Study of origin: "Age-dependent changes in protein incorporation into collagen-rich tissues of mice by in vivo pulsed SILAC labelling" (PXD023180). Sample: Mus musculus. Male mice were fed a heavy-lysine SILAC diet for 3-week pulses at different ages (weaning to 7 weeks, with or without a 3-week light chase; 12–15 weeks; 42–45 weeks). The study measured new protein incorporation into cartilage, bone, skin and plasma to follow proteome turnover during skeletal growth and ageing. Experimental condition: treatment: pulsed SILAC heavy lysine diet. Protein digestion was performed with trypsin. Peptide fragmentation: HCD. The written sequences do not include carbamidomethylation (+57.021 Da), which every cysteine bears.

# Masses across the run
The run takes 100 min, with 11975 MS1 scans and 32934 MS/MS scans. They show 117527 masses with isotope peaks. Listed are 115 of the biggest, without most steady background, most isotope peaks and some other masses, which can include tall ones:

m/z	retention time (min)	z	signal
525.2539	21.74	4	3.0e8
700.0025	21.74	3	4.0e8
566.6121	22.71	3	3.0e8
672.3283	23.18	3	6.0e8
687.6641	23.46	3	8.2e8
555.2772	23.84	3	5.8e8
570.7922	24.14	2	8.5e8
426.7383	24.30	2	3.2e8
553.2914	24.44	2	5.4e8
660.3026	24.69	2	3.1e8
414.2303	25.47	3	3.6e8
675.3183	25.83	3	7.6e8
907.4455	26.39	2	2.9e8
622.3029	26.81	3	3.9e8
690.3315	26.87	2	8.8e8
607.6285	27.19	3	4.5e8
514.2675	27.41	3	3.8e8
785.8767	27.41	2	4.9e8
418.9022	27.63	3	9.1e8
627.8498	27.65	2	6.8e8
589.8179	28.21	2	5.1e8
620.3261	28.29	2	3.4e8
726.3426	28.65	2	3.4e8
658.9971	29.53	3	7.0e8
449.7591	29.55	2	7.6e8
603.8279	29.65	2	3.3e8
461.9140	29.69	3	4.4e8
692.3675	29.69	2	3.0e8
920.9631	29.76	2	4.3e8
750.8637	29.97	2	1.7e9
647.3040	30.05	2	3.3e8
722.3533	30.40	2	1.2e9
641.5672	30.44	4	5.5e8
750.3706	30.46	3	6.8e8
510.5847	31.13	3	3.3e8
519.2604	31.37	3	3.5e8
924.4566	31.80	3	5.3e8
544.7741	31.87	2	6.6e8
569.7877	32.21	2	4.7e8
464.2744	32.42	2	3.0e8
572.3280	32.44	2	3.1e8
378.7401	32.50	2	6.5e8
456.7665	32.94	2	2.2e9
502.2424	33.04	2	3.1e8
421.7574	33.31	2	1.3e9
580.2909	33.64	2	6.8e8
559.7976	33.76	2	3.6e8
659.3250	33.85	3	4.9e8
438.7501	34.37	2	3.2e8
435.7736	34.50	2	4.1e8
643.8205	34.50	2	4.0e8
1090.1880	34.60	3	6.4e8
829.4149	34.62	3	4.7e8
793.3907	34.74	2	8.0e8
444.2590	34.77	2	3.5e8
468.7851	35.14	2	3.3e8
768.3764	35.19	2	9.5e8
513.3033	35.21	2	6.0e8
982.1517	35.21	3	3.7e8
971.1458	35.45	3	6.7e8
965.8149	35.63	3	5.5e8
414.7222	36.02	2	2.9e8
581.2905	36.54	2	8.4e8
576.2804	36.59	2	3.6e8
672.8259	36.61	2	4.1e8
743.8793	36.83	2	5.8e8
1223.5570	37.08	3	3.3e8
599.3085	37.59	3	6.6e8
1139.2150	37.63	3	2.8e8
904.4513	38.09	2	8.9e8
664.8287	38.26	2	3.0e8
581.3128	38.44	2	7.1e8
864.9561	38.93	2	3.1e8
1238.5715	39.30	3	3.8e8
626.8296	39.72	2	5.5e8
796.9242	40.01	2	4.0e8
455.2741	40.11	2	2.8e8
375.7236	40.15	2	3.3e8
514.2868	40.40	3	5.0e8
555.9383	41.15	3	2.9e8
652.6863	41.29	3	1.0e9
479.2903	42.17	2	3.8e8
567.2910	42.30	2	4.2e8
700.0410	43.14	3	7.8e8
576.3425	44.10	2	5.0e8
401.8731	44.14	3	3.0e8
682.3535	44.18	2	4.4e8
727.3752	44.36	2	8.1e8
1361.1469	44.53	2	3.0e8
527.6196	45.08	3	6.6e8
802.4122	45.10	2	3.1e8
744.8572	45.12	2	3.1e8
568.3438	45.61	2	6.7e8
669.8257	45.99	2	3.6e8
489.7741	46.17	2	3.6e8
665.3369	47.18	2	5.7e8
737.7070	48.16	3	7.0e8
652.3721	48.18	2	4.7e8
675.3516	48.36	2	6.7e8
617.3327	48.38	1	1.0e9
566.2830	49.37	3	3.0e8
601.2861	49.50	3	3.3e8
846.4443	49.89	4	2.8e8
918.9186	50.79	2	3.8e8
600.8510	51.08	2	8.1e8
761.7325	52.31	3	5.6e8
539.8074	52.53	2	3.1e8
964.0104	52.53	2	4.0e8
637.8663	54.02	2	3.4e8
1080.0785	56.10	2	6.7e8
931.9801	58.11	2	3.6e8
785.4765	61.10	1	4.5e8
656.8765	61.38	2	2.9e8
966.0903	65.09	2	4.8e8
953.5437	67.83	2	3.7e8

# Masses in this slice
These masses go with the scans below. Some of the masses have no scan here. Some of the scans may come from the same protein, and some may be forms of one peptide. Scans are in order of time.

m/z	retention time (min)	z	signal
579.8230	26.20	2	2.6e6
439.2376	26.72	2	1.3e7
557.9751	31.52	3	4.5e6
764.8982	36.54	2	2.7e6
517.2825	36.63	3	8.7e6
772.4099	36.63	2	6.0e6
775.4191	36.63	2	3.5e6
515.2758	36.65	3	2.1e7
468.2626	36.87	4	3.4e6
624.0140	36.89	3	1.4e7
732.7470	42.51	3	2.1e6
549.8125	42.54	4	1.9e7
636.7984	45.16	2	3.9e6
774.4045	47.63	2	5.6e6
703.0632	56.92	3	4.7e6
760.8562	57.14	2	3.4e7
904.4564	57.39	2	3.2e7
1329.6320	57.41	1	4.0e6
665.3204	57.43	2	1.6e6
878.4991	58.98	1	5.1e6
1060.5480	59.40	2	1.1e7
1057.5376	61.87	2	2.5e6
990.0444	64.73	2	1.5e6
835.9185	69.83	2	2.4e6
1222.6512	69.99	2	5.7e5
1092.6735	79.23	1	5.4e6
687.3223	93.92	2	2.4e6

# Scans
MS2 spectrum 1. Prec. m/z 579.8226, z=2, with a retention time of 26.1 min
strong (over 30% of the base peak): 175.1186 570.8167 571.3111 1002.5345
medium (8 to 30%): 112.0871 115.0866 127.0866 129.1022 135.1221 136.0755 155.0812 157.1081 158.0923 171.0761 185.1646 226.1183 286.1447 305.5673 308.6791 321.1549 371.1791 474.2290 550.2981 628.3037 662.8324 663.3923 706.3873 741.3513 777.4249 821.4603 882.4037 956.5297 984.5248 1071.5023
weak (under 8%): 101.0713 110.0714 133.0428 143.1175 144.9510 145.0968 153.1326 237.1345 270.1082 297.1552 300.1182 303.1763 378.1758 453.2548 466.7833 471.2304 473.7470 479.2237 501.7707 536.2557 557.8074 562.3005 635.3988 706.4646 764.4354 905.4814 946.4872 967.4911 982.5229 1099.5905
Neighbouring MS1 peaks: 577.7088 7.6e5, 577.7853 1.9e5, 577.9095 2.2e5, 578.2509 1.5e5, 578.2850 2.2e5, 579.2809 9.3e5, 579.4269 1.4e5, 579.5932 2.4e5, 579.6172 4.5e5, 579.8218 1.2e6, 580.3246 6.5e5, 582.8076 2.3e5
Assignment: RPQAPITGYR
Probability: 99%
Protein: Fibronectin (Fn1, P11276)
Fragment assignments: 101.0713 is immonium Q, 112.0871 is immonium R-NH3, 136.0755 is immonium Y, 157.1081 is y1-H2O, 158.0923 is y1-NH3, 175.1186 is y1, 226.1183 is int(PQ), 237.1345 is b2-NH3, 297.1552 is int(PQA), 321.1549 is y2-NH3, 378.1758 is y3-NH3, 453.2548 is b4, 479.2237 is y4-NH3, 501.7707 is y9^2+, 570.8167 is precursor-H2O^2+, 571.3111 is precursor-NH3^2+, 635.3988 is a6, 663.3923 is b6, 706.3873 is y6, 764.4354 is b7, 777.4249 is y7, 821.4603 is b8, 905.4814 is y8, 956.5297 is a9, 967.4911 is b9-NH3, 984.5248 is b9, 1002.5345 is y9

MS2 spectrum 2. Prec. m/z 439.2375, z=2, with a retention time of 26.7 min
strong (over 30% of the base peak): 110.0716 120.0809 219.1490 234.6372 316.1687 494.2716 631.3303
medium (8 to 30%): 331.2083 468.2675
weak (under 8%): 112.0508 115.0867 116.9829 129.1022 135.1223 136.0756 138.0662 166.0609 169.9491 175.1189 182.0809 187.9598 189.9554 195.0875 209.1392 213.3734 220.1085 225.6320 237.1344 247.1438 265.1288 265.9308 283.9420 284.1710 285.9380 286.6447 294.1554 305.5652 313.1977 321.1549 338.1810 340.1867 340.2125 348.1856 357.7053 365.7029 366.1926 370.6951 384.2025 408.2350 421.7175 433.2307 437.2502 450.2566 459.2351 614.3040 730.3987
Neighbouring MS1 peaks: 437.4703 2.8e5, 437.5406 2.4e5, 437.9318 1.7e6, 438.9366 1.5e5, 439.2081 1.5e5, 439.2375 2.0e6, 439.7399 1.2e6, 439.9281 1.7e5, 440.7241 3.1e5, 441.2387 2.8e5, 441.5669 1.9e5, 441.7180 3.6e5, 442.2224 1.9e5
Assignment: FVHGVRY
Probability: 99%
Protein: Fibronectin (Fn1, P11276)
Fragment assignments: 110.0716 is immonium H, 120.0809 is immonium F, 136.0756 is immonium Y, 182.0809 is y1, 195.0875 is int(HG), 209.1392 is int(VH-CO), 219.1490 is a2, 237.1344 is int(VH), 247.1438 is b2, 294.1554 is int(VHG), 313.1977 is int(GVR), 316.1687 is y5^2+, 321.1549 is y2-NH3, 338.1810 is y2, 340.1867 is b6-NH3^2+, 365.7029 is y6^2+, 366.1926 is b3-H2O, 384.2025 is b3, 437.2502 is y3, 450.2566 is int(HGVR), 494.2716 is y4, 614.3040 is y5-NH3, 631.3303 is y5, 730.3987 is y6

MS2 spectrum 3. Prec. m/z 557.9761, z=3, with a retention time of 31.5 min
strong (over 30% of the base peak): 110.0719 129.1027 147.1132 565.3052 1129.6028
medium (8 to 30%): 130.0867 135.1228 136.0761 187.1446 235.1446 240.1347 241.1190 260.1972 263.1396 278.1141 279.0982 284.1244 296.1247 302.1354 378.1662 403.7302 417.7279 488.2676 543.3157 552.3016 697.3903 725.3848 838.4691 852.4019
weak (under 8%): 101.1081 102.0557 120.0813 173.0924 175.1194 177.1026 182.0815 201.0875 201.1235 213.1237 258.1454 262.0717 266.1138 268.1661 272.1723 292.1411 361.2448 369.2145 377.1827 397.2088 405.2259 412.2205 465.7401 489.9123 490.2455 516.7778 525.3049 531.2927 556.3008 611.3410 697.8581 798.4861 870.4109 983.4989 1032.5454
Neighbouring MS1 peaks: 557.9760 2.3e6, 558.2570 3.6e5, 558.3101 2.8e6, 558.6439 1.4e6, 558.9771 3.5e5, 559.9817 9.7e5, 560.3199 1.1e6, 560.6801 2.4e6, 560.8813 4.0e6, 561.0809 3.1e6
Assignment: KEATIPGHLNSYTIK
Probability: 99%
Protein: Fibronectin (Fn1, P11276)
Fragment assignments: 101.1081 is a1, 102.0557 is immonium E, 110.0719 is immonium H, 129.1027 is y1-H2O, 130.0867 is y1-NH3, 136.0761 is immonium Y, 147.1132 is y1, 173.0924 is int(AT), 201.0875 is int(EA), 240.1347 is b2-H2O, 241.1190 is b2-NH3, 258.1454 is b2, 260.1972 is y2, 268.1661 is int(IPG), 284.1244 is int(EAT-H2O), 292.1411 is int(PGH), 302.1354 is int(EAT), 361.2448 is y3, 369.2145 is int(TIPG), 405.2259 is int(IPGH), 412.2205 is b4-H2O, 417.7279 is b8^2+, 488.2676 is y8^2+, 516.7778 is y9^2+, 525.3049 is b5-H2O, 531.2927 is b10^2+, 543.3157 is b5, 552.3016 is precursor-NH3^3+, 556.3008 is y10-H2O^2+, 565.3052 is y10^2+, 611.3410 is y5, 697.3903 is b7, 697.8581 is b13-H2O^2+, 725.3848 is y6, 838.4691 is y7, 1032.5454 is y9, 1129.6028 is y10

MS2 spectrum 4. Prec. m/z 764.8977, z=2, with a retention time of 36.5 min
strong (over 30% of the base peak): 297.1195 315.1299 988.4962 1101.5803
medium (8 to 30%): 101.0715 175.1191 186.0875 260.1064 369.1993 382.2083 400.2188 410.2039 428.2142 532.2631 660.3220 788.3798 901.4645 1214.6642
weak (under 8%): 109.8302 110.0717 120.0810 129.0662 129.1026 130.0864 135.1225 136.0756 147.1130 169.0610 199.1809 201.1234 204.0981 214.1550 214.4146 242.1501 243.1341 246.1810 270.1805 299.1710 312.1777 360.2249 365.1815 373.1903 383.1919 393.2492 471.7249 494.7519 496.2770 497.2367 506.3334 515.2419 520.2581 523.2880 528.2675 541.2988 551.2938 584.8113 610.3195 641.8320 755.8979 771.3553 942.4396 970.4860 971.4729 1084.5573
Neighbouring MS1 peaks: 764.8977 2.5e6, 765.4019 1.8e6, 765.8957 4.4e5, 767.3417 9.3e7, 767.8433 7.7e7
Assignment: EGQLISIQQYGHR
Probability: 99%
Protein: Fibronectin (Fn1, P11276)
Fragment assignments: 101.0715 is immonium Q, 110.0717 is immonium H, 136.0756 is immonium Y, 169.0610 is b2-H2O, 175.1191 is y1, 186.0875 is int(GQ), 201.1234 is int(IS), 214.1550 is int(QL-CO), 242.1501 is int(QL), 297.1195 is b3-H2O, 299.1710 is int(GQL), 312.1777 is y2, 315.1299 is b3, 369.1993 is y3, 400.2188 is a4, 410.2039 is b4-H2O, 428.2142 is b4, 494.7519 is y8^2+, 523.2880 is b5-H2O, 532.2631 is y4, 541.2988 is b5, 551.2938 is y9^2+, 610.3195 is b6-H2O, 660.3220 is y5, 755.8979 is precursor-H2O^2+, 771.3553 is y6-NH3, 788.3798 is y6, 901.4645 is y7, 970.4860 is y8-H2O, 971.4729 is y8-NH3, 988.4962 is y8, 1084.5573 is y9-NH3, 1101.5803 is y9, 1214.6642 is y10

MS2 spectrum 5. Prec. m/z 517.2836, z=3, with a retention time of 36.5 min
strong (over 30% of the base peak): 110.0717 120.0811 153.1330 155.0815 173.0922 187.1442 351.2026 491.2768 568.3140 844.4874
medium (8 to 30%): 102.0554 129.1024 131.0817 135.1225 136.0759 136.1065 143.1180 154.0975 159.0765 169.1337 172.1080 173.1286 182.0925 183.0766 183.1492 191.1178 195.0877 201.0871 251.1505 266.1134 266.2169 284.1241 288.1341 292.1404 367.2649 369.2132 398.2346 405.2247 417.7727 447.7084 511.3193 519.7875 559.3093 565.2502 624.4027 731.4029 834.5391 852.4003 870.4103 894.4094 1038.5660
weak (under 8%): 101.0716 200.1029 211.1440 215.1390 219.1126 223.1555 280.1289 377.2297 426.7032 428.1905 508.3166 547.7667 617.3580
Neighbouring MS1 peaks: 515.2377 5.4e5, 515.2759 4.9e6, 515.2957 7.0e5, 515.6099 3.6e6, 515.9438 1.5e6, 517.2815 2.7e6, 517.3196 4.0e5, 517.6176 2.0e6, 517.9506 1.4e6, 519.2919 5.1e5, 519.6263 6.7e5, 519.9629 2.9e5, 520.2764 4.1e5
Assignment: EATIPGHLNSYTIK[Label:13C(6)]
Probability: 99%
Protein: Fibronectin (Fn1, P11276)
Fragment assignments: 102.0554 is a1, 110.0717 is immonium H, 135.1225 is y1-H2O, 136.0759 is immonium Y, 136.1065 is y1-NH3, 153.1330 is y1, 155.0815 is int(PG), 173.0922 is a2, 183.0766 is b2-H2O, 183.1492 is int(IP-CO), 187.1442 is int(TI-CO), 195.0877 is int(GH), 201.0871 is b2, 211.1440 is int(IP), 215.1390 is int(TI), 223.1555 is int(HL-CO), 251.1505 is int(HL), 266.2169 is y2, 284.1241 is b3-H2O, 292.1404 is int(PGH), 367.2649 is y3, 369.2132 is int(TIPG), 405.2247 is int(IPGH), 491.2768 is y8^2+, 519.7875 is y9^2+, 559.3093 is y10-H2O^2+, 568.3140 is y10^2+, 617.3580 is y5, 731.4029 is y6, 844.4874 is y7, 1038.5660 is y9

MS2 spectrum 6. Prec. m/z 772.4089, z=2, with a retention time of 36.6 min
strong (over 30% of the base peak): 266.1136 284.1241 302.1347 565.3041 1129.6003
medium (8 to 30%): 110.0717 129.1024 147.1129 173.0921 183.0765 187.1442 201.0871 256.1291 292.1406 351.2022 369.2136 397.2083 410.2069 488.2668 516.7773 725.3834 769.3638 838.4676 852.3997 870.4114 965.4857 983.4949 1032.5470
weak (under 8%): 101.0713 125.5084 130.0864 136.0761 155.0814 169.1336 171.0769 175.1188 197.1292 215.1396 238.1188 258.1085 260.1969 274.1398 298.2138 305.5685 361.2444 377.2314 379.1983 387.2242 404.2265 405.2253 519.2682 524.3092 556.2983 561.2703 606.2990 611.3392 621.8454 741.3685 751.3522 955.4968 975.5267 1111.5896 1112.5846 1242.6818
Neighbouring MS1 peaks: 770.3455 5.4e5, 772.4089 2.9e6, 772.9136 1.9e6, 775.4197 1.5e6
Against scan 5, this peptide measures about 6.03 Da lighter. The peaks in common include scan 5's b2. Moved by the same mass: that scan's y1 to 147.1129, y2 to 260.1969, y3 to 361.2444, y5 to 611.3392, y6 to 725.3834.
Assignment: EATIPGHLNSYTIK
Probability: 99%
Protein: Fibronectin (Fn1, P11276)
Fragment assignments: 110.0717 is immonium H, 129.1024 is y1-H2O, 130.0864 is y1-NH3, 136.0761 is immonium Y, 147.1129 is y1, 155.0814 is int(PG), 173.0921 is a2, 183.0765 is b2-H2O, 187.1442 is int(TI-CO), 197.1292 is int(TI-H2O), 201.0871 is b2, 215.1396 is int(TI), 260.1969 is y2, 274.1398 is a3, 284.1241 is b3-H2O, 292.1406 is int(PGH), 302.1347 is b3, 361.2444 is y3, 369.2136 is int(TIPG), 397.2083 is b4-H2O, 405.2253 is int(IPGH), 488.2668 is y8^2+, 516.7773 is y9^2+, 519.2682 is int(PGHLN), 524.3092 is y4, 556.2983 is y10-H2O^2+, 565.3041 is y10^2+, 606.2990 is int(PGHLNS), 611.3392 is y5, 621.8454 is y11^2+, 725.3834 is y6, 838.4676 is y7, 975.5267 is y8, 1032.5470 is y9, 1111.5896 is y10-H2O, 1112.5846 is y10-H2O iso1, 1129.6003 is y10, 1242.6818 is y11

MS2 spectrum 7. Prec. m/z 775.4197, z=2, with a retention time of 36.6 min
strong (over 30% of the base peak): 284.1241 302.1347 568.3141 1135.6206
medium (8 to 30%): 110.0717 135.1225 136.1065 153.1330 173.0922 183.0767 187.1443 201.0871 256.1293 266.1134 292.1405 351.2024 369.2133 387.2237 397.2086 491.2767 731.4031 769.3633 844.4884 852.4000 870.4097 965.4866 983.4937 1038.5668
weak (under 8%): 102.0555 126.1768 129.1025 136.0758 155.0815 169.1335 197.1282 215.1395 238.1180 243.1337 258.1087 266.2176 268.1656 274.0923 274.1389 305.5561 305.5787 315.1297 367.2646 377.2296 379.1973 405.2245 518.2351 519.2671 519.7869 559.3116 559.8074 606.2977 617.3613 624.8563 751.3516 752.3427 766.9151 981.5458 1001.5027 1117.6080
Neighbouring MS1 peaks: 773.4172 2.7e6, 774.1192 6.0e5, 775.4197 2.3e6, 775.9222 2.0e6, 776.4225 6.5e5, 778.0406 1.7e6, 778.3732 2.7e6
Same neutral mass as scan 5, in a different charge state and at about the same time. Recurring here: scan 5's y3, y5, y6, y7, y8^2+, y9, y9^2+ and y10^2+.
Assignment: EATIPGHLNSYTIK[Label:13C(6)]
Probability: 99%
Protein: Fibronectin (Fn1, P11276)
Fragment assignments: 102.0555 is a1, 110.0717 is immonium H, 135.1225 is y1-H2O, 136.0758 is immonium Y, 136.1065 is y1-NH3, 153.1330 is y1, 155.0815 is int(PG), 173.0922 is a2, 183.0767 is b2-H2O, 187.1443 is int(TI-CO), 197.1282 is int(TI-H2O), 201.0871 is b2, 215.1395 is int(TI), 266.2176 is y2, 268.1656 is int(IPG), 274.1389 is a3, 284.1241 is b3-H2O, 292.1405 is int(PGH), 302.1347 is b3, 367.2646 is y3, 369.2133 is int(TIPG), 397.2086 is b4-H2O, 405.2245 is int(IPGH), 491.2767 is y8^2+, 519.2671 is int(PGHLN), 519.7869 is y9^2+, 559.3116 is y10-H2O^2+, 568.3141 is y10^2+, 606.2977 is int(PGHLNS), 617.3613 is y5, 624.8563 is y11^2+, 731.4031 is y6, 844.4884 is y7, 981.5458 is y8, 1038.5668 is y9, 1117.6080 is y10-H2O, 1135.6206 is y10

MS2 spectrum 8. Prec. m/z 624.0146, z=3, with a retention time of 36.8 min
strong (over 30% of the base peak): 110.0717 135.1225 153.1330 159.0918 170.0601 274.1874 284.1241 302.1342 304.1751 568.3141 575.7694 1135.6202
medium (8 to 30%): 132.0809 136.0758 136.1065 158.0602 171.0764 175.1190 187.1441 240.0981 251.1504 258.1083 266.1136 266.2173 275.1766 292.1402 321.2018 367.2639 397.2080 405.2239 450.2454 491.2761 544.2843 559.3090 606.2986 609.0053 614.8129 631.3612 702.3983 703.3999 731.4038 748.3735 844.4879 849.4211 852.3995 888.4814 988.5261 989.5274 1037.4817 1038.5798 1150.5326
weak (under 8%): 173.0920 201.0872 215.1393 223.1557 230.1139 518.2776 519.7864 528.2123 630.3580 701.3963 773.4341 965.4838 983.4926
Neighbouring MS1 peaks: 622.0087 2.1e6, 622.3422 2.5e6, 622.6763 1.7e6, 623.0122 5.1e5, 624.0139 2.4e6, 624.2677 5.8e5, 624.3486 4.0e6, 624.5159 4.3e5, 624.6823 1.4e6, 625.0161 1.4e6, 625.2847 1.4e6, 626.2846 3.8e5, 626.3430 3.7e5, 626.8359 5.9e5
Relative to scan 5, the neutral mass is about 320.19 Da heavier. Recurring here: scan 5's y1, y2, y3, y6, y7, y8^2+, y9^2+ and y10^2+.
Assignment: WK[Label:13C(6)]EATIPGHLNSYTIK[Label:13C(6)]
Probability: 99%
Protein: Fibronectin (Fn1, P11276)
Fragment assignments: 110.0717 is immonium H, 135.1225 is y1-H2O, 136.0758 is immonium Y, 136.1065 is y1-NH3, 153.1330 is y1, 159.0918 is immonium W, 173.0920 is int(AT), 187.1441 is int(TI-CO), 201.0872 is int(EA), 215.1393 is int(TI), 223.1557 is int(HL-CO), 251.1504 is int(HL), 266.2173 is y2, 284.1241 is int(EAT-H2O), 292.1402 is int(PGH), 302.1342 is int(EAT), 304.1751 is b2-NH3, 321.2018 is b2, 367.2639 is y3, 405.2239 is int(IPGH), 450.2454 is b3, 491.2761 is y8^2+, 519.7864 is y9^2+, 559.3090 is y10-H2O^2+, 568.3141 is y10^2+, 606.2986 is int(PGHLNS), 731.4038 is y6, 844.4879 is y7, 1135.6202 is y10

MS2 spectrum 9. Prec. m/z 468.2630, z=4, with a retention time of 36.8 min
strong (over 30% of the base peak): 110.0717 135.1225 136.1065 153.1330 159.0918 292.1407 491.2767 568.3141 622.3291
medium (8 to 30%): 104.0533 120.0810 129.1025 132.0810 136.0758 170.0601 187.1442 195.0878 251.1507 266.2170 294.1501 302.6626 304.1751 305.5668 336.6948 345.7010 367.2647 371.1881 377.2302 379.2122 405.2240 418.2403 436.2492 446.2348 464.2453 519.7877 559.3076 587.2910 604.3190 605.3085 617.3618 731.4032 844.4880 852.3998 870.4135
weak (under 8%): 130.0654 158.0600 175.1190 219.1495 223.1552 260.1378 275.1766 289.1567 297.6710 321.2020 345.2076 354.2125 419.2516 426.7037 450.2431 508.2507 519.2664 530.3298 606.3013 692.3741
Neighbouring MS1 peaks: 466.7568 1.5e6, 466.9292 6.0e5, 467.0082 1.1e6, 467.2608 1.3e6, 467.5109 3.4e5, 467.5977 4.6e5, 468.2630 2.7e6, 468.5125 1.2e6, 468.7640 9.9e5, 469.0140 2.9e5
The same neutral mass as scan 8, in a different charge state and at about the same time. Shared peaks include that scan's y1, y2, y3, y6, y7, y8^2+, y9^2+ and y10^2+.
Assignment: WK[Label:13C(6)]EATIPGHLNSYTIK[Label:13C(6)]
Probability: 99%
Protein: Fibronectin (Fn1, P11276)
Fragment assignments: 110.0717 is immonium H, 135.1225 is y1-H2O, 136.0758 is immonium Y, 136.1065 is y1-NH3, 153.1330 is y1, 159.0918 is immonium W, 195.0878 is int(GH), 223.1552 is int(HL-CO), 251.1507 is int(HL), 266.2170 is y2, 292.1407 is int(PGH), 302.6626 is b5-H2O^2+, 304.1751 is b2-NH3, 321.2020 is b2, 367.2647 is y3, 379.2122 is y10^3+, 405.2240 is int(IPGH), 436.2492 is int(K[Label:13C(6)]EAT), 450.2431 is b3, 491.2767 is y8^2+, 519.2664 is int(PGHLN), 519.7877 is y9^2+, 530.3298 is y4, 559.3076 is y10-H2O^2+, 568.3141 is y10^2+, 604.3190 is b5-H2O, 605.3085 is b5-NH3, 606.3013 is int(PGHLNS), 617.3618 is y5, 622.3291 is b5, 731.4032 is y6, 844.4880 is y7

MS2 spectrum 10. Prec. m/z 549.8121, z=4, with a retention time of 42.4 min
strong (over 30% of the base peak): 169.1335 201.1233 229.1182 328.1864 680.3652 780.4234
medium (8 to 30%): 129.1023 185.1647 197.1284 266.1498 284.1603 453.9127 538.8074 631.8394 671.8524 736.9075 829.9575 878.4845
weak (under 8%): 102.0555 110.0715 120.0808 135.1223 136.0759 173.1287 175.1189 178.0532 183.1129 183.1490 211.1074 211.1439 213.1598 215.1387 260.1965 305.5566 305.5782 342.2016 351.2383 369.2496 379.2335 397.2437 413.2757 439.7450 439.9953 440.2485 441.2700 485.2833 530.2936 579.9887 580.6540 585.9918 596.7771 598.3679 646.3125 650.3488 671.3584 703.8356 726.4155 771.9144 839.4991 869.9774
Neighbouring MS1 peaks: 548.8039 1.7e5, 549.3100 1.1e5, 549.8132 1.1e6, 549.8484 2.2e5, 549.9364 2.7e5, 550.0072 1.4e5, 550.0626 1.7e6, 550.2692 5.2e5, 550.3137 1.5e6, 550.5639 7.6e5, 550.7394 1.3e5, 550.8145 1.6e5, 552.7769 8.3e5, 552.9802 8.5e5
Assignment: VEVLPVSLPGEHGQRLPVNR
Probability: 99%
Protein: Fibronectin (Fn1, P11276)
Fragment assignments: 102.0555 is immonium E, 110.0715 is immonium H, 169.1335 is int(PV-CO), 175.1189 is y1, 183.1490 is int(LP-CO), 185.1647 is int(VL-CO), 197.1284 is int(PV), 201.1233 is a2, 211.1074 is b2-H2O, 211.1439 is int(LP), 213.1598 is int(VL), 229.1182 is b2, 266.1498 is int(PVS-H2O), 284.1603 is int(PVS), 328.1864 is b3, 342.2016 is int(EVL), 397.2437 is int(LPVS), 413.2757 is a4, 441.2700 is b4, 453.9127 is y12^3+, 485.2833 is y4, 530.2936 is y9-NH3^2+, 538.8074 is y9^2+, 585.9918 is y16^3+, 598.3679 is y5, 631.8394 is y11^2+, 671.3584 is y12-H2O^2+, 671.8524 is y12-NH3^2+, 680.3652 is y12^2+, 736.9075 is y13^2+, 771.9144 is y14-NH3^2+, 780.4234 is y14^2+, 829.9575 is y15^2+, 869.9774 is y16-NH3^2+, 878.4845 is y16^2+

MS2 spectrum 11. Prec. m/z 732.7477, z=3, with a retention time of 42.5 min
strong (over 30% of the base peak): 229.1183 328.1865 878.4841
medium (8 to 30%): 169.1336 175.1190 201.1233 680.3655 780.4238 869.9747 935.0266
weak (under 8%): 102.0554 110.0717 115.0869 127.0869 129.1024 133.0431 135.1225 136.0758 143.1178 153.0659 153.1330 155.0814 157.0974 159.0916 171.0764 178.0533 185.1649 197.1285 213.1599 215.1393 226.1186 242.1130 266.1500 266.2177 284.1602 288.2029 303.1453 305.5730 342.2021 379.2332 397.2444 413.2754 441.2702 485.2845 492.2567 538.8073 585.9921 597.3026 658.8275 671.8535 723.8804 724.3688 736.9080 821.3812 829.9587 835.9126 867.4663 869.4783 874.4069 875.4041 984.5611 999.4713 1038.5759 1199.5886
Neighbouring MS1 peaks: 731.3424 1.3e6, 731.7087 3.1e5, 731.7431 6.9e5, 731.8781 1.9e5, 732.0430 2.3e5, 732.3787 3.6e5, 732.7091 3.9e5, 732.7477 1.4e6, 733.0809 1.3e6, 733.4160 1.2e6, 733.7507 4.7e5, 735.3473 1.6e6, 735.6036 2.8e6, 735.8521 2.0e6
Same neutral mass as scan 10, in a different charge state and at about the same time. Shared peaks include scan 10's y1, y4, y9^2+, y12^2+, y13^2+, y14^2+, y15^2+ and y16^2+.
Assignment: VEVLPVSLPGEHGQRLPVNR
Probability: 99%
Protein: Fibronectin (Fn1, P11276)
Fragment assignments: 102.0554 is immonium E, 110.0717 is immonium H, 127.0869 is int(PG-CO), 155.0814 is int(PG), 169.1336 is int(PV-CO), 175.1190 is y1, 185.1649 is int(VL-CO), 197.1285 is int(PV), 201.1233 is a2, 213.1599 is int(VL), 229.1183 is b2, 266.1500 is int(PVS-H2O), 284.1602 is int(PVS), 328.1865 is b3, 342.2021 is int(EVL), 397.2444 is int(LPVS), 413.2754 is a4, 441.2702 is b4, 485.2845 is y4, 538.8073 is y9^2+, 671.8535 is y12-NH3^2+, 680.3655 is y12^2+, 736.9080 is y13^2+, 780.4238 is y14^2+, 829.9587 is y15^2+, 869.4783 is y16-H2O^2+, 869.9747 is y16-NH3^2+, 878.4841 is y16^2+, 935.0266 is y17^2+, 984.5611 is y18^2+

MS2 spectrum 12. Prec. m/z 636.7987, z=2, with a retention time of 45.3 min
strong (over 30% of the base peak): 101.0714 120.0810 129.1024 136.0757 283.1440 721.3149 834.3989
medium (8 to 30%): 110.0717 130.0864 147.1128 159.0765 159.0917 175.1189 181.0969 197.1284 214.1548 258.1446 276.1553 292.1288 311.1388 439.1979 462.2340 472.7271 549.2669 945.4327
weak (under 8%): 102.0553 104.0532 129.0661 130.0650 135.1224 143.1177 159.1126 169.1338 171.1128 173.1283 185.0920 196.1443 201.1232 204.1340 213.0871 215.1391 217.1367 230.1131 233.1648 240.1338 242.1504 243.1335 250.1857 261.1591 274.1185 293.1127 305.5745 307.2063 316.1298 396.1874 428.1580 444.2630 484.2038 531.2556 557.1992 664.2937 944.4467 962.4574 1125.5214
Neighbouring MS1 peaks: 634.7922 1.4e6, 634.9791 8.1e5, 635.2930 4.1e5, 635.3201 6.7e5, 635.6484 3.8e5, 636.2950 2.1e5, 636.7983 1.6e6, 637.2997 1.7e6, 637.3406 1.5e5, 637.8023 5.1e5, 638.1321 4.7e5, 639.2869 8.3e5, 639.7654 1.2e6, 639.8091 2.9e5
Assignment: FYQIGDSWEK
Probability: 99%
Protein: Fibronectin (Fn1, P11276)
Fragment assignments: 101.0714 is immonium Q, 102.0553 is immonium E, 120.0810 is immonium F, 129.1024 is y1-H2O, 130.0864 is y1-NH3, 136.0757 is immonium Y, 143.1177 is int(IG-CO), 147.1128 is y1, 159.0917 is immonium W, 171.1128 is int(IG), 214.1548 is int(QI-CO), 242.1504 is int(QI), 258.1446 is y2-H2O, 274.1185 is int(SW), 276.1553 is y2, 283.1440 is a2, 292.1288 is int(YQ), 311.1388 is b2, 316.1298 is int(WE), 439.1979 is b3, 462.2340 is y3, 472.7271 is y8-H2O^2+, 531.2556 is y4-H2O, 549.2669 is y4, 664.2937 is y5, 721.3149 is y6, 834.3989 is y7, 944.4467 is y8-H2O, 945.4327 is y8-NH3, 962.4574 is y8, 1125.5214 is y9

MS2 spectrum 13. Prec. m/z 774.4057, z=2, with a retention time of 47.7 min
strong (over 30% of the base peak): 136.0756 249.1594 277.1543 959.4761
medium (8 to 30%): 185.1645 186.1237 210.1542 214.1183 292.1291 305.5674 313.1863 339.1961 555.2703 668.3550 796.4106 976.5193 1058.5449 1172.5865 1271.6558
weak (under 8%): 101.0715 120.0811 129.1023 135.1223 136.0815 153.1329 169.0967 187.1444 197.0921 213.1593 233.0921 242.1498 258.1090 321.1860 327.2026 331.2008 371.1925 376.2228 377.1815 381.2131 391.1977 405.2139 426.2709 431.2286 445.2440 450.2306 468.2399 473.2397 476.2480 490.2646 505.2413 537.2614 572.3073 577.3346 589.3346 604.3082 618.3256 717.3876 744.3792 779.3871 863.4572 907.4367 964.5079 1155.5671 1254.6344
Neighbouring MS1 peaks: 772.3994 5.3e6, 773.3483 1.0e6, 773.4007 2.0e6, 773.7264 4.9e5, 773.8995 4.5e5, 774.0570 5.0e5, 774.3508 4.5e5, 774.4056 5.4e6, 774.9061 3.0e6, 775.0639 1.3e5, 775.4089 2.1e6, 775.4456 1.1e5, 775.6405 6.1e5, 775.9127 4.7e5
Assignment: YIVNVYQISEEGK[Label:13C(6)]
Probability: 99%
Protein: Fibronectin (Fn1, P11276)
Fragment assignments: 101.0715 is immonium Q, 135.1223 is y1-H2O, 136.0756 is immonium Y, 153.1329 is y1, 185.1645 is int(IV-CO), 186.1237 is int(VN-CO), 210.1542 is y2, 213.1593 is int(IV), 214.1183 is int(VN), 242.1498 is int(QI), 249.1594 is a2, 277.1543 is b2, 292.1291 is int(YQ), 313.1863 is int(VNV), 321.1860 is y3-H2O, 327.2026 is int(IVN), 339.1961 is y3, 376.2228 is b3, 377.1815 is int(NVY), 391.1977 is int(VYQ), 405.2139 is int(YQI), 426.2709 is int(IVNV), 450.2306 is y4-H2O, 468.2399 is y4, 473.2397 is b4-NH3, 476.2480 is int(VNVY), 490.2646 is b4, 505.2413 is int(NVYQ), 537.2614 is y5-H2O, 555.2703 is y5, 572.3073 is b5-NH3, 589.3346 is b5, 668.3550 is y6, 779.3871 is y7-NH3, 796.4106 is y7, 959.4761 is y8, 976.5193 is b8-NH3, 1058.5449 is y9, 1155.5671 is y10-NH3, 1172.5865 is y10, 1254.6344 is y11-NH3, 1271.6558 is y11

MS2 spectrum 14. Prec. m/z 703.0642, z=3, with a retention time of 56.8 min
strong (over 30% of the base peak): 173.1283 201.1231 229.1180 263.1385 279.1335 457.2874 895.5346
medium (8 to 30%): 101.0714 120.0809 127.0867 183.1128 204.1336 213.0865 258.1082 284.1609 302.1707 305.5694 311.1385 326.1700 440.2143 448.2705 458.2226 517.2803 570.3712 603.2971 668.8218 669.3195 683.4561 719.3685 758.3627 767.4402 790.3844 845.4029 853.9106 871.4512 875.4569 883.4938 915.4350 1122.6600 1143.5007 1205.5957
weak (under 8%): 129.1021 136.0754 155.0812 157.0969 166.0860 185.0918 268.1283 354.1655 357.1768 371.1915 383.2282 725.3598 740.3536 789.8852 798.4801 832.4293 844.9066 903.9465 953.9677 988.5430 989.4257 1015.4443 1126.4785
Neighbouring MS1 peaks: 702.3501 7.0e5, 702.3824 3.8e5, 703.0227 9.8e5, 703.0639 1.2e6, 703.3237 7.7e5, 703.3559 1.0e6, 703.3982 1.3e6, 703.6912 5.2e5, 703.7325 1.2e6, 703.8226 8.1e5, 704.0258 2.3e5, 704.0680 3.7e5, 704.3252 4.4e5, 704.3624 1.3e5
Assignment: LDLPSTATSVNIPDLLPGRK
Probability: 90%
Protein: Fibronectin (Fn1, P11276)
Fragment assignments: 129.1021 is y1-H2O, 201.1231 is a2, 229.1180 is b2, 326.1700 is int(DLP), 357.1768 is int(PSTA), 440.2143 is int(NIPD), 448.2705 is y8^2+, 457.2874 is y4, 458.2226 is int(PSTAT), 570.3712 is y5, 683.4561 is y6, 798.4801 is y7, 883.4938 is y17^2+, 895.5346 is y8, 988.5430 is y19-H2O^2+, 1122.6600 is y10

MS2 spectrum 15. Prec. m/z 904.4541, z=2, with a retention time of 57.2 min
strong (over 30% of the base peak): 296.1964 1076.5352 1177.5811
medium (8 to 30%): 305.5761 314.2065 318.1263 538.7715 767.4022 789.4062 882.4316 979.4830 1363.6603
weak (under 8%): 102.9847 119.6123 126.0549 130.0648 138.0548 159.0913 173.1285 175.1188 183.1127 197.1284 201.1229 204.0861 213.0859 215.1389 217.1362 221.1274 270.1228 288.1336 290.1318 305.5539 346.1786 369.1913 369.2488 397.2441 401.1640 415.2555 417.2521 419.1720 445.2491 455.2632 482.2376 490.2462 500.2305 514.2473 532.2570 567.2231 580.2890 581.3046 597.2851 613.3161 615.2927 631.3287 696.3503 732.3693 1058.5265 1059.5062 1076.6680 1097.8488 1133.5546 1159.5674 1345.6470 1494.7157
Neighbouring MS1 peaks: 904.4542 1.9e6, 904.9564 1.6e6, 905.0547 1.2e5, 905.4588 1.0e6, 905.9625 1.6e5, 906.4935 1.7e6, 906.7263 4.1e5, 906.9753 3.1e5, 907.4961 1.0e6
Assignment: VTIMWTPPDSVVSGYR
Probability: 99%
Protein: Fibronectin (Fn1, P11276)
Fragment assignments: 159.0913 is immonium W, 173.1285 is a2, 175.1188 is y1, 183.1127 is b2-H2O, 197.1284 is int(TI-H2O), 201.1229 is b2, 213.0859 is int(PD), 215.1389 is int(TI), 270.1228 is int(WT-H2O), 288.1336 is int(WT), 290.1318 is int(MW-CO), 296.1964 is b3-H2O, 314.2065 is b3, 318.1263 is int(MW), 346.1786 is int(TIM), 401.1640 is int(MWT-H2O), 417.2521 is a4, 419.1720 is int(MWT), 445.2491 is b4, 482.2376 is y4, 490.2462 is y9^2+, 532.2570 is int(TIMW), 538.7715 is y10^2+, 580.2890 is y11-H2O^2+, 581.3046 is y5, 613.3161 is b5-H2O, 631.3287 is b5, 732.3693 is b6, 767.4022 is y7, 882.4316 is y8, 979.4830 is y9, 1058.5265 is y10-H2O, 1059.5062 is y10-NH3, 1076.5352 is y10, 1159.5674 is y11-H2O, 1177.5811 is y11, 1345.6470 is y12-H2O, 1363.6603 is y12, 1494.7157 is y13

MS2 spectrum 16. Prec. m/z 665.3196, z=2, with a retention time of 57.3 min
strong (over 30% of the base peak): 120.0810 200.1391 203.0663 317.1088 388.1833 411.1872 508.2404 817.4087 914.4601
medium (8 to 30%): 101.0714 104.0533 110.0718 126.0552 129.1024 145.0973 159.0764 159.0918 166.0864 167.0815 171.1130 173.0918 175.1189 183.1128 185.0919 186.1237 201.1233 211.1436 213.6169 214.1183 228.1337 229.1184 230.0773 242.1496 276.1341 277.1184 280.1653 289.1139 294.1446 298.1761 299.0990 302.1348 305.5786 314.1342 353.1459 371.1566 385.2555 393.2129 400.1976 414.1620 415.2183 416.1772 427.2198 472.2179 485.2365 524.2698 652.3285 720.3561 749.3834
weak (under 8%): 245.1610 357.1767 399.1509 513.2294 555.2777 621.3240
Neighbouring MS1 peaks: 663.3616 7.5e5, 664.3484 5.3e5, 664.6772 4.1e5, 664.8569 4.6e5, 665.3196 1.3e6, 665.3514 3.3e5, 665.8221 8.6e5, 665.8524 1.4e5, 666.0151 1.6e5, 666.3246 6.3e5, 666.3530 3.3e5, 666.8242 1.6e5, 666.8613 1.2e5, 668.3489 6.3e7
Assignment: SDNVPPPTDLQF
Probability: 99%
Protein: Fibronectin (Fn1, P11276)
Fragment assignments: 101.0714 is immonium Q, 120.0810 is immonium F, 166.0864 is y1, 203.0663 is b2, 276.1341 is y2-H2O, 277.1184 is y2-NH3, 289.1139 is a3, 294.1446 is y2, 299.0990 is b3-H2O, 314.1342 is int(PTD), 317.1088 is b3, 357.1767 is int(DLQ), 388.1833 is a4, 393.2129 is int(PPPT), 399.1509 is b4-NH3, 411.1872 is int(PPTD), 416.1772 is b4, 427.2198 is int(PTDL), 485.2365 is a5, 508.2404 is int(PPPTD), 513.2294 is b5, 524.2698 is int(PPTDL), 555.2777 is int(PTDLQ), 621.3240 is int(PPPTDL), 652.3285 is int(PPTDLQ), 720.3561 is y6, 817.4087 is y7, 914.4601 is y8

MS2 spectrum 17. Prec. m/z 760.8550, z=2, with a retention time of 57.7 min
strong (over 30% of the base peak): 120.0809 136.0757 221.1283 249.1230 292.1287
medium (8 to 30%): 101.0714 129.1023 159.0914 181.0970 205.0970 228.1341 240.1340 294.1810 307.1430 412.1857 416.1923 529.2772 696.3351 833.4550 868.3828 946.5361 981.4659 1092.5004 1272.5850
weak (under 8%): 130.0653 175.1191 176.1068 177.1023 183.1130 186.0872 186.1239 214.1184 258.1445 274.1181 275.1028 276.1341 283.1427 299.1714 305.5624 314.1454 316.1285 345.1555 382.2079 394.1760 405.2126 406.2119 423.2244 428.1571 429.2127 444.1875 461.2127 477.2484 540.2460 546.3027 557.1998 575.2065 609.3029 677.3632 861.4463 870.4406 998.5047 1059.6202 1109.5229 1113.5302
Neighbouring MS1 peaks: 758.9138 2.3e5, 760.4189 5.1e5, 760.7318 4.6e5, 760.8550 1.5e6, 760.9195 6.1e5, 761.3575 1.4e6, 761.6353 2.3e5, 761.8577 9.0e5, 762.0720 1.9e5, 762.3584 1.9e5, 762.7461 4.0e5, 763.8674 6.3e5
Assignment: TFYQIGDSWEKF
Probability: 99%
Protein: Fibronectin (Fn1, P11276)
Fragment assignments: 101.0714 is immonium Q, 120.0809 is immonium F, 136.0757 is immonium Y, 159.0914 is immonium W, 221.1283 is a2, 240.1340 is int(EK-H2O), 249.1230 is b2, 258.1445 is int(EK), 274.1181 is int(SW), 292.1287 is int(YQ), 294.1810 is y2, 299.1714 is int(QIG), 316.1285 is int(WE), 394.1760 is b3-H2O, 405.2126 is y3-H2O, 412.1857 is b3, 423.2244 is y3, 540.2460 is b4, 609.3029 is y4, 696.3351 is y5, 868.3828 is y7, 981.4659 is y8, 1092.5004 is y9-NH3, 1109.5229 is y9, 1272.5850 is y10

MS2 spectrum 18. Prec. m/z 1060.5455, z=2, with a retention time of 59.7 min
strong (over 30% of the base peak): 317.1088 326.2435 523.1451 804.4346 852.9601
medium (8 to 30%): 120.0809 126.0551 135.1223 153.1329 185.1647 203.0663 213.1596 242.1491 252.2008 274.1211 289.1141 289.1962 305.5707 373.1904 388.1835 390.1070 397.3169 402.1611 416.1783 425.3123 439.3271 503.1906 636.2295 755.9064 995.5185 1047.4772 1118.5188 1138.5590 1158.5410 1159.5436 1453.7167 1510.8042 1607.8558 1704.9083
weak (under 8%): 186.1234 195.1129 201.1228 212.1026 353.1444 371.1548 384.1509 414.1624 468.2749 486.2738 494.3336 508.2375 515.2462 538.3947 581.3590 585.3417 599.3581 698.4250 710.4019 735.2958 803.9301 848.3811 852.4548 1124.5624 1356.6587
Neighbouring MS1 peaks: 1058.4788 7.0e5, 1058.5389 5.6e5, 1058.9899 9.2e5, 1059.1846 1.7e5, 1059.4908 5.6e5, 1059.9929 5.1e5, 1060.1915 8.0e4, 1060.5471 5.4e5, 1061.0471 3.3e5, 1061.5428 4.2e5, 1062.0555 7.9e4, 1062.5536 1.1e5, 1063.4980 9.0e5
Against scan 16, this peptide measures about 790.45 Da heavier. The peaks in common include that scan's b2, b3 and b4. Moved by the same mass: that scan's y6 to 1510.8042 (y13 here), y7 to 1607.8558 (y14 here), y8 to 1704.9083 (y15 here).
Assignment: SDNVPPPTDLQFVELTDVK[Label:13C(6)]
Probability: 99%
Protein: Fibronectin (Fn1, P11276)
Fragment assignments: 120.0809 is immonium F, 135.1223 is y1-H2O, 153.1329 is y1, 203.0663 is b2, 252.2008 is y2, 289.1141 is a3, 317.1088 is b3, 388.1835 is a4, 416.1783 is b4, 468.2749 is y4, 508.2375 is int(PPPTD), 581.3590 is y5, 710.4019 is y6, 755.9064 is y13^2+, 804.4346 is y14^2+, 852.9601 is y15^2+, 1510.8042 is y13, 1607.8558 is y14, 1704.9083 is y15

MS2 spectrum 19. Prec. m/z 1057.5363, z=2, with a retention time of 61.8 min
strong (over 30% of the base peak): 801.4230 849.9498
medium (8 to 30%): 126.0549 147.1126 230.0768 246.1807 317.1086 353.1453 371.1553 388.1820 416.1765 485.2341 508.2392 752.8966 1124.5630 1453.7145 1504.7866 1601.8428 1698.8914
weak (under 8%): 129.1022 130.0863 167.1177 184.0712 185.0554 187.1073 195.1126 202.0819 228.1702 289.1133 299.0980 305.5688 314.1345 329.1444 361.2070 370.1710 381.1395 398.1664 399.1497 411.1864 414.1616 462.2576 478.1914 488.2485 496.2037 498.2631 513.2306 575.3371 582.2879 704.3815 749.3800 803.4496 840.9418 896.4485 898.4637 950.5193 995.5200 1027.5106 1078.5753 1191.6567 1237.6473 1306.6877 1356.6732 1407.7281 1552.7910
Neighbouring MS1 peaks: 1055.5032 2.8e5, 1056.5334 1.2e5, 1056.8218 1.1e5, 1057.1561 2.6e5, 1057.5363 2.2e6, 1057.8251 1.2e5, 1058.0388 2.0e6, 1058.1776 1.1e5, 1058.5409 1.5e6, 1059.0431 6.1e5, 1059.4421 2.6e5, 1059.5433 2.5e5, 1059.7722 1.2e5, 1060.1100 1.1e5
Relative to scan 18, the neutral mass is about 6.02 Da lighter. Recurring here: that scan's b3 and b4. Moved by the same mass: that scan's y1 to 147.1126, y2 to 246.1807, y4 to 462.2576, y5 to 575.3371, y6 to 704.3815.
Assignment: SDNVPPPTDLQFVELTDVK
Probability: 99%
Protein: Fibronectin (Fn1, P11276)
Fragment assignments: 129.1022 is y1-H2O, 130.0863 is y1-NH3, 147.1126 is y1, 167.1177 is int(PP-CO), 185.0554 is b2-H2O, 195.1126 is int(PP), 202.0819 is int(DN-CO), 228.1702 is y2-H2O, 230.0768 is int(DN), 246.1807 is y2, 289.1133 is a3, 299.0980 is b3-H2O, 314.1345 is int(PTD), 317.1086 is b3, 329.1444 is int(DNV), 361.2070 is y3, 388.1820 is a4, 398.1664 is b4-H2O, 399.1497 is b4-NH3, 411.1864 is int(PPTD), 416.1765 is b4, 462.2576 is y4, 485.2341 is a5, 496.2037 is b5-NH3, 508.2392 is int(PPPTD), 513.2306 is b5, 575.3371 is y5, 704.3815 is y6, 752.8966 is y13^2+, 801.4230 is y14^2+, 803.4496 is y7, 840.9418 is y15-H2O^2+, 849.9498 is y15^2+, 950.5193 is y8, 1078.5753 is y9, 1191.6567 is y10, 1306.6877 is y11, 1407.7281 is y12, 1504.7866 is y13, 1601.8428 is y14, 1698.8914 is y15

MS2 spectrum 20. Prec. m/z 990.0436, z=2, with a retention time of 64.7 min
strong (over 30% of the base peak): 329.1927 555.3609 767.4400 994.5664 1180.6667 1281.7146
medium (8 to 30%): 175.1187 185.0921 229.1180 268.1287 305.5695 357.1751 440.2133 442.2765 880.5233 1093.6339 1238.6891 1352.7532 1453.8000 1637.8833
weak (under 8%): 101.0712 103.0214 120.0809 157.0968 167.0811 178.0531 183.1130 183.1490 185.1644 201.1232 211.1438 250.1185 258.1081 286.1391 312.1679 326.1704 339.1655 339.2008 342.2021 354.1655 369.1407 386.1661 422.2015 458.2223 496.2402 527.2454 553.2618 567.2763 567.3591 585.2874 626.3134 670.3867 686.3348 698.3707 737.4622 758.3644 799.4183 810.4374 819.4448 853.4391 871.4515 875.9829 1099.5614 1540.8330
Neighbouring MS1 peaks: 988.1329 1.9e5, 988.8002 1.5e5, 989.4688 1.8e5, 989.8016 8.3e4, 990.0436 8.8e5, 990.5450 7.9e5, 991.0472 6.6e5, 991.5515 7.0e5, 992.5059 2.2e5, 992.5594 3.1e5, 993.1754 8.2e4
Relative to scan 14, the neutral mass is about 128.10 Da lighter. The peaks in common include scan 14's b2. Shifted by that mass: scan 14's y4 to 329.1927 (y3 here), y5 to 442.2765 (y4 here), y6 to 555.3609 (y5 here), y7 to 670.3867 (y6 here), y8 to 767.4400 (y7 here).
Assignment: LDLPSTATSVNIPDLLPGR
Probability: 99%
Protein: Fibronectin (Fn1, P11276)
Fragment assignments: 157.0968 is int(PS-CO), 167.0811 is int(PS-H2O), 175.1187 is y1, 183.1490 is int(LP-CO), 185.0921 is int(PS), 201.1232 is a2, 211.1438 is int(LP), 229.1180 is b2, 268.1287 is int(PST-H2O), 286.1391 is int(PST), 312.1679 is y3-NH3, 326.1704 is int(DLP), 329.1927 is y3, 342.2021 is b3, 357.1751 is int(PSTA), 440.2133 is int(NIPD), 442.2765 is y4, 458.2223 is int(PSTAT), 555.3609 is y5, 670.3867 is y6, 698.3707 is b7, 767.4400 is y7, 799.4183 is b8, 810.4374 is y16-H2O^2+, 819.4448 is y16^2+, 875.9829 is y17^2+, 880.5233 is y8, 994.5664 is y9, 1093.6339 is y10, 1099.5614 is b11, 1180.6667 is y11, 1281.7146 is y12, 1352.7532 is y13, 1453.8000 is y14, 1540.8330 is y15, 1637.8833 is y16

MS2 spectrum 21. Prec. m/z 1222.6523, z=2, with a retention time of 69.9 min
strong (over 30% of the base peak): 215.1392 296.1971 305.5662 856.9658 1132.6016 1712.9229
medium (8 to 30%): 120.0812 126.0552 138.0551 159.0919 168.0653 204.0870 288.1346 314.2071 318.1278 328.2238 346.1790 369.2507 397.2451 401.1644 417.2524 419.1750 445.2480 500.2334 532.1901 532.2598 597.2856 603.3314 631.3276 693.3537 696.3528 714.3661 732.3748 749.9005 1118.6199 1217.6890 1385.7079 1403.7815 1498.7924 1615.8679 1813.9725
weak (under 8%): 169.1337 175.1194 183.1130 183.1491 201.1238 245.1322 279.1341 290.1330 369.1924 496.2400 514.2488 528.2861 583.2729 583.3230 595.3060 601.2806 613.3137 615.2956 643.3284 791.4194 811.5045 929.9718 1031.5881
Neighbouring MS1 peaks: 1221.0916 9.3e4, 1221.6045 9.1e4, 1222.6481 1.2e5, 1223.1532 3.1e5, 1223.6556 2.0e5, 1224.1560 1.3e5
Relative to scan 15, the neutral mass is about 636.40 Da heavier. Shared peaks include scan 15's b2, b3, b4, b5 and b6. Moved by the same mass: that scan's y1 to 811.5045 (y7 here), y4 to 1118.6199 (y10 here), y5 to 1217.6890 (y11 here), y7 to 1403.7815 (y13 here), y9 to 1615.8679 (y15 here).
Assignment: VTIMWTPPDSVVSGYRVEVLPV
Probability: 99%
Protein: Fibronectin (Fn1, P11276)
Fragment assignments: 159.0919 is immonium W, 183.1130 is b2-H2O, 201.1238 is b2, 215.1392 is y2, 245.1322 is int(IM), 288.1346 is int(WT), 290.1330 is int(MW-CO), 296.1971 is b3-H2O, 314.2071 is b3, 318.1278 is int(MW), 328.2238 is y3, 346.1790 is int(TIM), 401.1644 is int(MWT-H2O), 417.2524 is a4, 419.1750 is int(MWT), 445.2480 is b4, 496.2400 is int(PPDSV), 532.2598 is int(TIMW), 595.3060 is int(PPDSVV), 603.3314 is a5, 613.3137 is b5-H2O, 631.3276 is b5, 714.3661 is b6-H2O, 732.3748 is b6, 811.5045 is y7, 856.9658 is y16^2+, 1031.5881 is y9, 1118.6199 is y10, 1217.6890 is y11, 1403.7815 is y13, 1615.8679 is y15, 1712.9229 is y16, 1813.9725 is y17

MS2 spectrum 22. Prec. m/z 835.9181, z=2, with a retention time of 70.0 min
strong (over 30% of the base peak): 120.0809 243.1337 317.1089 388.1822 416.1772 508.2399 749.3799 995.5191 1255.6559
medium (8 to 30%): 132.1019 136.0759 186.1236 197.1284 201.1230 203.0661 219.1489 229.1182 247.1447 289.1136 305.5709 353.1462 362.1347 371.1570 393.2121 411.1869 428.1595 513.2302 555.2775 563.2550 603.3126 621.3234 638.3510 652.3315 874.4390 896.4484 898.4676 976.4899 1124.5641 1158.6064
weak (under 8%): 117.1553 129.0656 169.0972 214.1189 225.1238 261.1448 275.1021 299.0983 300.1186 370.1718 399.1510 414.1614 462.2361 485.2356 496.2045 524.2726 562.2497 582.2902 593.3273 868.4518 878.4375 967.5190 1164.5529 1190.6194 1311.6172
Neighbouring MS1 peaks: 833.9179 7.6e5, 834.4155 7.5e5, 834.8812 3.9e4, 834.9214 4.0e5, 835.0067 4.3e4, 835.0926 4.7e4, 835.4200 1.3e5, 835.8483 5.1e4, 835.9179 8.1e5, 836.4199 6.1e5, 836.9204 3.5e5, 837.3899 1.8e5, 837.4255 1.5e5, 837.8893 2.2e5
Compared with scan 16, the neutral mass is about 341.20 Da heavier. Recurring here: scan 16's b2, b3, b4 and b5. Shifted by that mass: scan 16's y7 to 1158.6064 (y10 here), y8 to 1255.6559 (y11 here).
Assignment: SDNVPPPTDLQFVEL
Probability: 99%
Protein: Fibronectin (Fn1, P11276)
Fragment assignments: 120.0809 is immonium F, 132.1019 is y1, 186.1236 is int(NV-CO), 197.1284 is int(VP), 201.1230 is int(DL-CO), 203.0661 is b2, 214.1189 is int(NV), 219.1489 is int(FV-CO), 229.1182 is int(DL), 243.1337 is y2-H2O, 247.1447 is int(FV), 261.1448 is y2, 289.1136 is a3, 299.0983 is b3-H2O, 317.1089 is b3, 388.1822 is a4, 393.2121 is int(PPPT), 399.1510 is b4-NH3, 411.1869 is int(PPTD), 416.1772 is b4, 485.2356 is a5, 496.2045 is b5-NH3, 508.2399 is int(PPPTD), 513.2302 is b5, 524.2726 is int(PPTDL), 555.2775 is int(PTDLQ), 621.3234 is int(PPPTDL), 652.3315 is int(PPTDLQ), 1158.6064 is y10, 1164.5529 is b11, 1255.6559 is y11, 1311.6172 is b12

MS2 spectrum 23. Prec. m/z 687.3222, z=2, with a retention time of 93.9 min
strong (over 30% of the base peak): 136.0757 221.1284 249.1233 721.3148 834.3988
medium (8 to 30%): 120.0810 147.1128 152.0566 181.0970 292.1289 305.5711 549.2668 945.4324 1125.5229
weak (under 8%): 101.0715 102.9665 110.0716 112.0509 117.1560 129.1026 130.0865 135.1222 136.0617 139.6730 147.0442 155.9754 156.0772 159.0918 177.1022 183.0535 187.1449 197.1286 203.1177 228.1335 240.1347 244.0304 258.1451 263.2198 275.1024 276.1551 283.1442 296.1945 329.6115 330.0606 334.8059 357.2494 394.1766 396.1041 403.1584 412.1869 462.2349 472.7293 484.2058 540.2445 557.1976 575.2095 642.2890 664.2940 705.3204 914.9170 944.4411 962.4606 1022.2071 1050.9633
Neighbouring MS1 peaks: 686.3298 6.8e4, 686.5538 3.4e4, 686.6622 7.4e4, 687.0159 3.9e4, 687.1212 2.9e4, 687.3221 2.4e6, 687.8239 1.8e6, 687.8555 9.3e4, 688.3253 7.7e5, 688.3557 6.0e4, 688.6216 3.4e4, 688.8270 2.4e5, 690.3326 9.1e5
Relative to scan 12, this peptide measures about 101.05 Da heavier. Recurring here: that scan's y2, y3, y4, y5, y6, y7, y8 and y9. Moved by the same mass: that scan's b2 to 412.1869 (b3 here), b3 to 540.2445 (b4 here).
Assignment: TFYQIGDSWEK
Probability: 99%
Protein: Fibronectin (Fn1, P11276)
Fragment assignments: 101.0715 is immonium Q, 120.0810 is immonium F, 129.1026 is y1-H2O, 130.0865 is y1-NH3, 136.0757 is immonium Y, 147.1128 is y1, 159.0918 is immonium W, 221.1284 is a2, 249.1233 is b2, 258.1451 is y2-H2O, 276.1551 is y2, 292.1289 is int(YQ), 394.1766 is b3-H2O, 403.1584 is int(SWE), 412.1869 is b3, 462.2349 is y3, 472.7293 is y8-H2O^2+, 540.2445 is b4, 549.2668 is y4, 664.2940 is y5, 721.3148 is y6, 834.3988 is y7, 944.4411 is y8-H2O, 945.4324 is y8-NH3, 962.4606 is y8, 1125.5229 is y9

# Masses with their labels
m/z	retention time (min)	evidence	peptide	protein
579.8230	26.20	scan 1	RPQAPITGYR	Fn1
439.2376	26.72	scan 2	FVHGVRY	Fn1
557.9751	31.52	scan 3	KEATIPGHLNSYTIK	Fn1
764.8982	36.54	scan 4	EGQLISIQQYGHR	Fn1
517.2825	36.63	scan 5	EATIPGHLNSYTIK[Label:13C(6)]	Fn1
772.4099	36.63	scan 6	EATIPGHLNSYTIK	Fn1
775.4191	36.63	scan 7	EATIPGHLNSYTIK[Label:13C(6)]	Fn1
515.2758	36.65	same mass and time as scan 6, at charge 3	EATIPGHLNSYTIK	Fn1
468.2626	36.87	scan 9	WK[Label:13C(6)]EATIPGHLNSYTIK[Label:13C(6)]	Fn1
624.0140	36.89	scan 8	WK[Label:13C(6)]EATIPGHLNSYTIK[Label:13C(6)]	Fn1
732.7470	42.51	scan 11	VEVLPVSLPGEHGQRLPVNR	Fn1
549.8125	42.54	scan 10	VEVLPVSLPGEHGQRLPVNR	Fn1
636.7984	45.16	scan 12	FYQIGDSWEK	Fn1
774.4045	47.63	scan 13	YIVNVYQISEEGK[Label:13C(6)]	Fn1
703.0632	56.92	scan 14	LDLPSTATSVNIPDLLPGRK	Fn1
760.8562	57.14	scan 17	TFYQIGDSWEKF	Fn1
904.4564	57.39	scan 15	VTIMWTPPDSVVSGYR	Fn1
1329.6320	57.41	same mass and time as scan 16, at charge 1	SDNVPPPTDLQF	Fn1
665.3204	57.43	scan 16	SDNVPPPTDLQF	Fn1
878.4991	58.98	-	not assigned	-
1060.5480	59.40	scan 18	SDNVPPPTDLQFVELTDVK[Label:13C(6)]	Fn1
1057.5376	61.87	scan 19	SDNVPPPTDLQFVELTDVK	Fn1
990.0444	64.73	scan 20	LDLPSTATSVNIPDLLPGR	Fn1
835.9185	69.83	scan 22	SDNVPPPTDLQFVEL	Fn1
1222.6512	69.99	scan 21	VTIMWTPPDSVVSGYRVEVLPV	Fn1
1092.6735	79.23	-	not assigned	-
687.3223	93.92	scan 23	TFYQIGDSWEK	Fn1

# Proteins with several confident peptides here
- Scans 1, 2, 3, 4, 5, 6, 7, 8, 9, 10, 11, 12, 13, 14, 15, 16, 17, 18, 19, 20, 21, 22 and 23: 18 peptides of Fibronectin (Fn1, P11276). These scans cover residues 568-585, 654-669, 678-690, 765-797, 832-841 and 903-957 of its 2477 residues.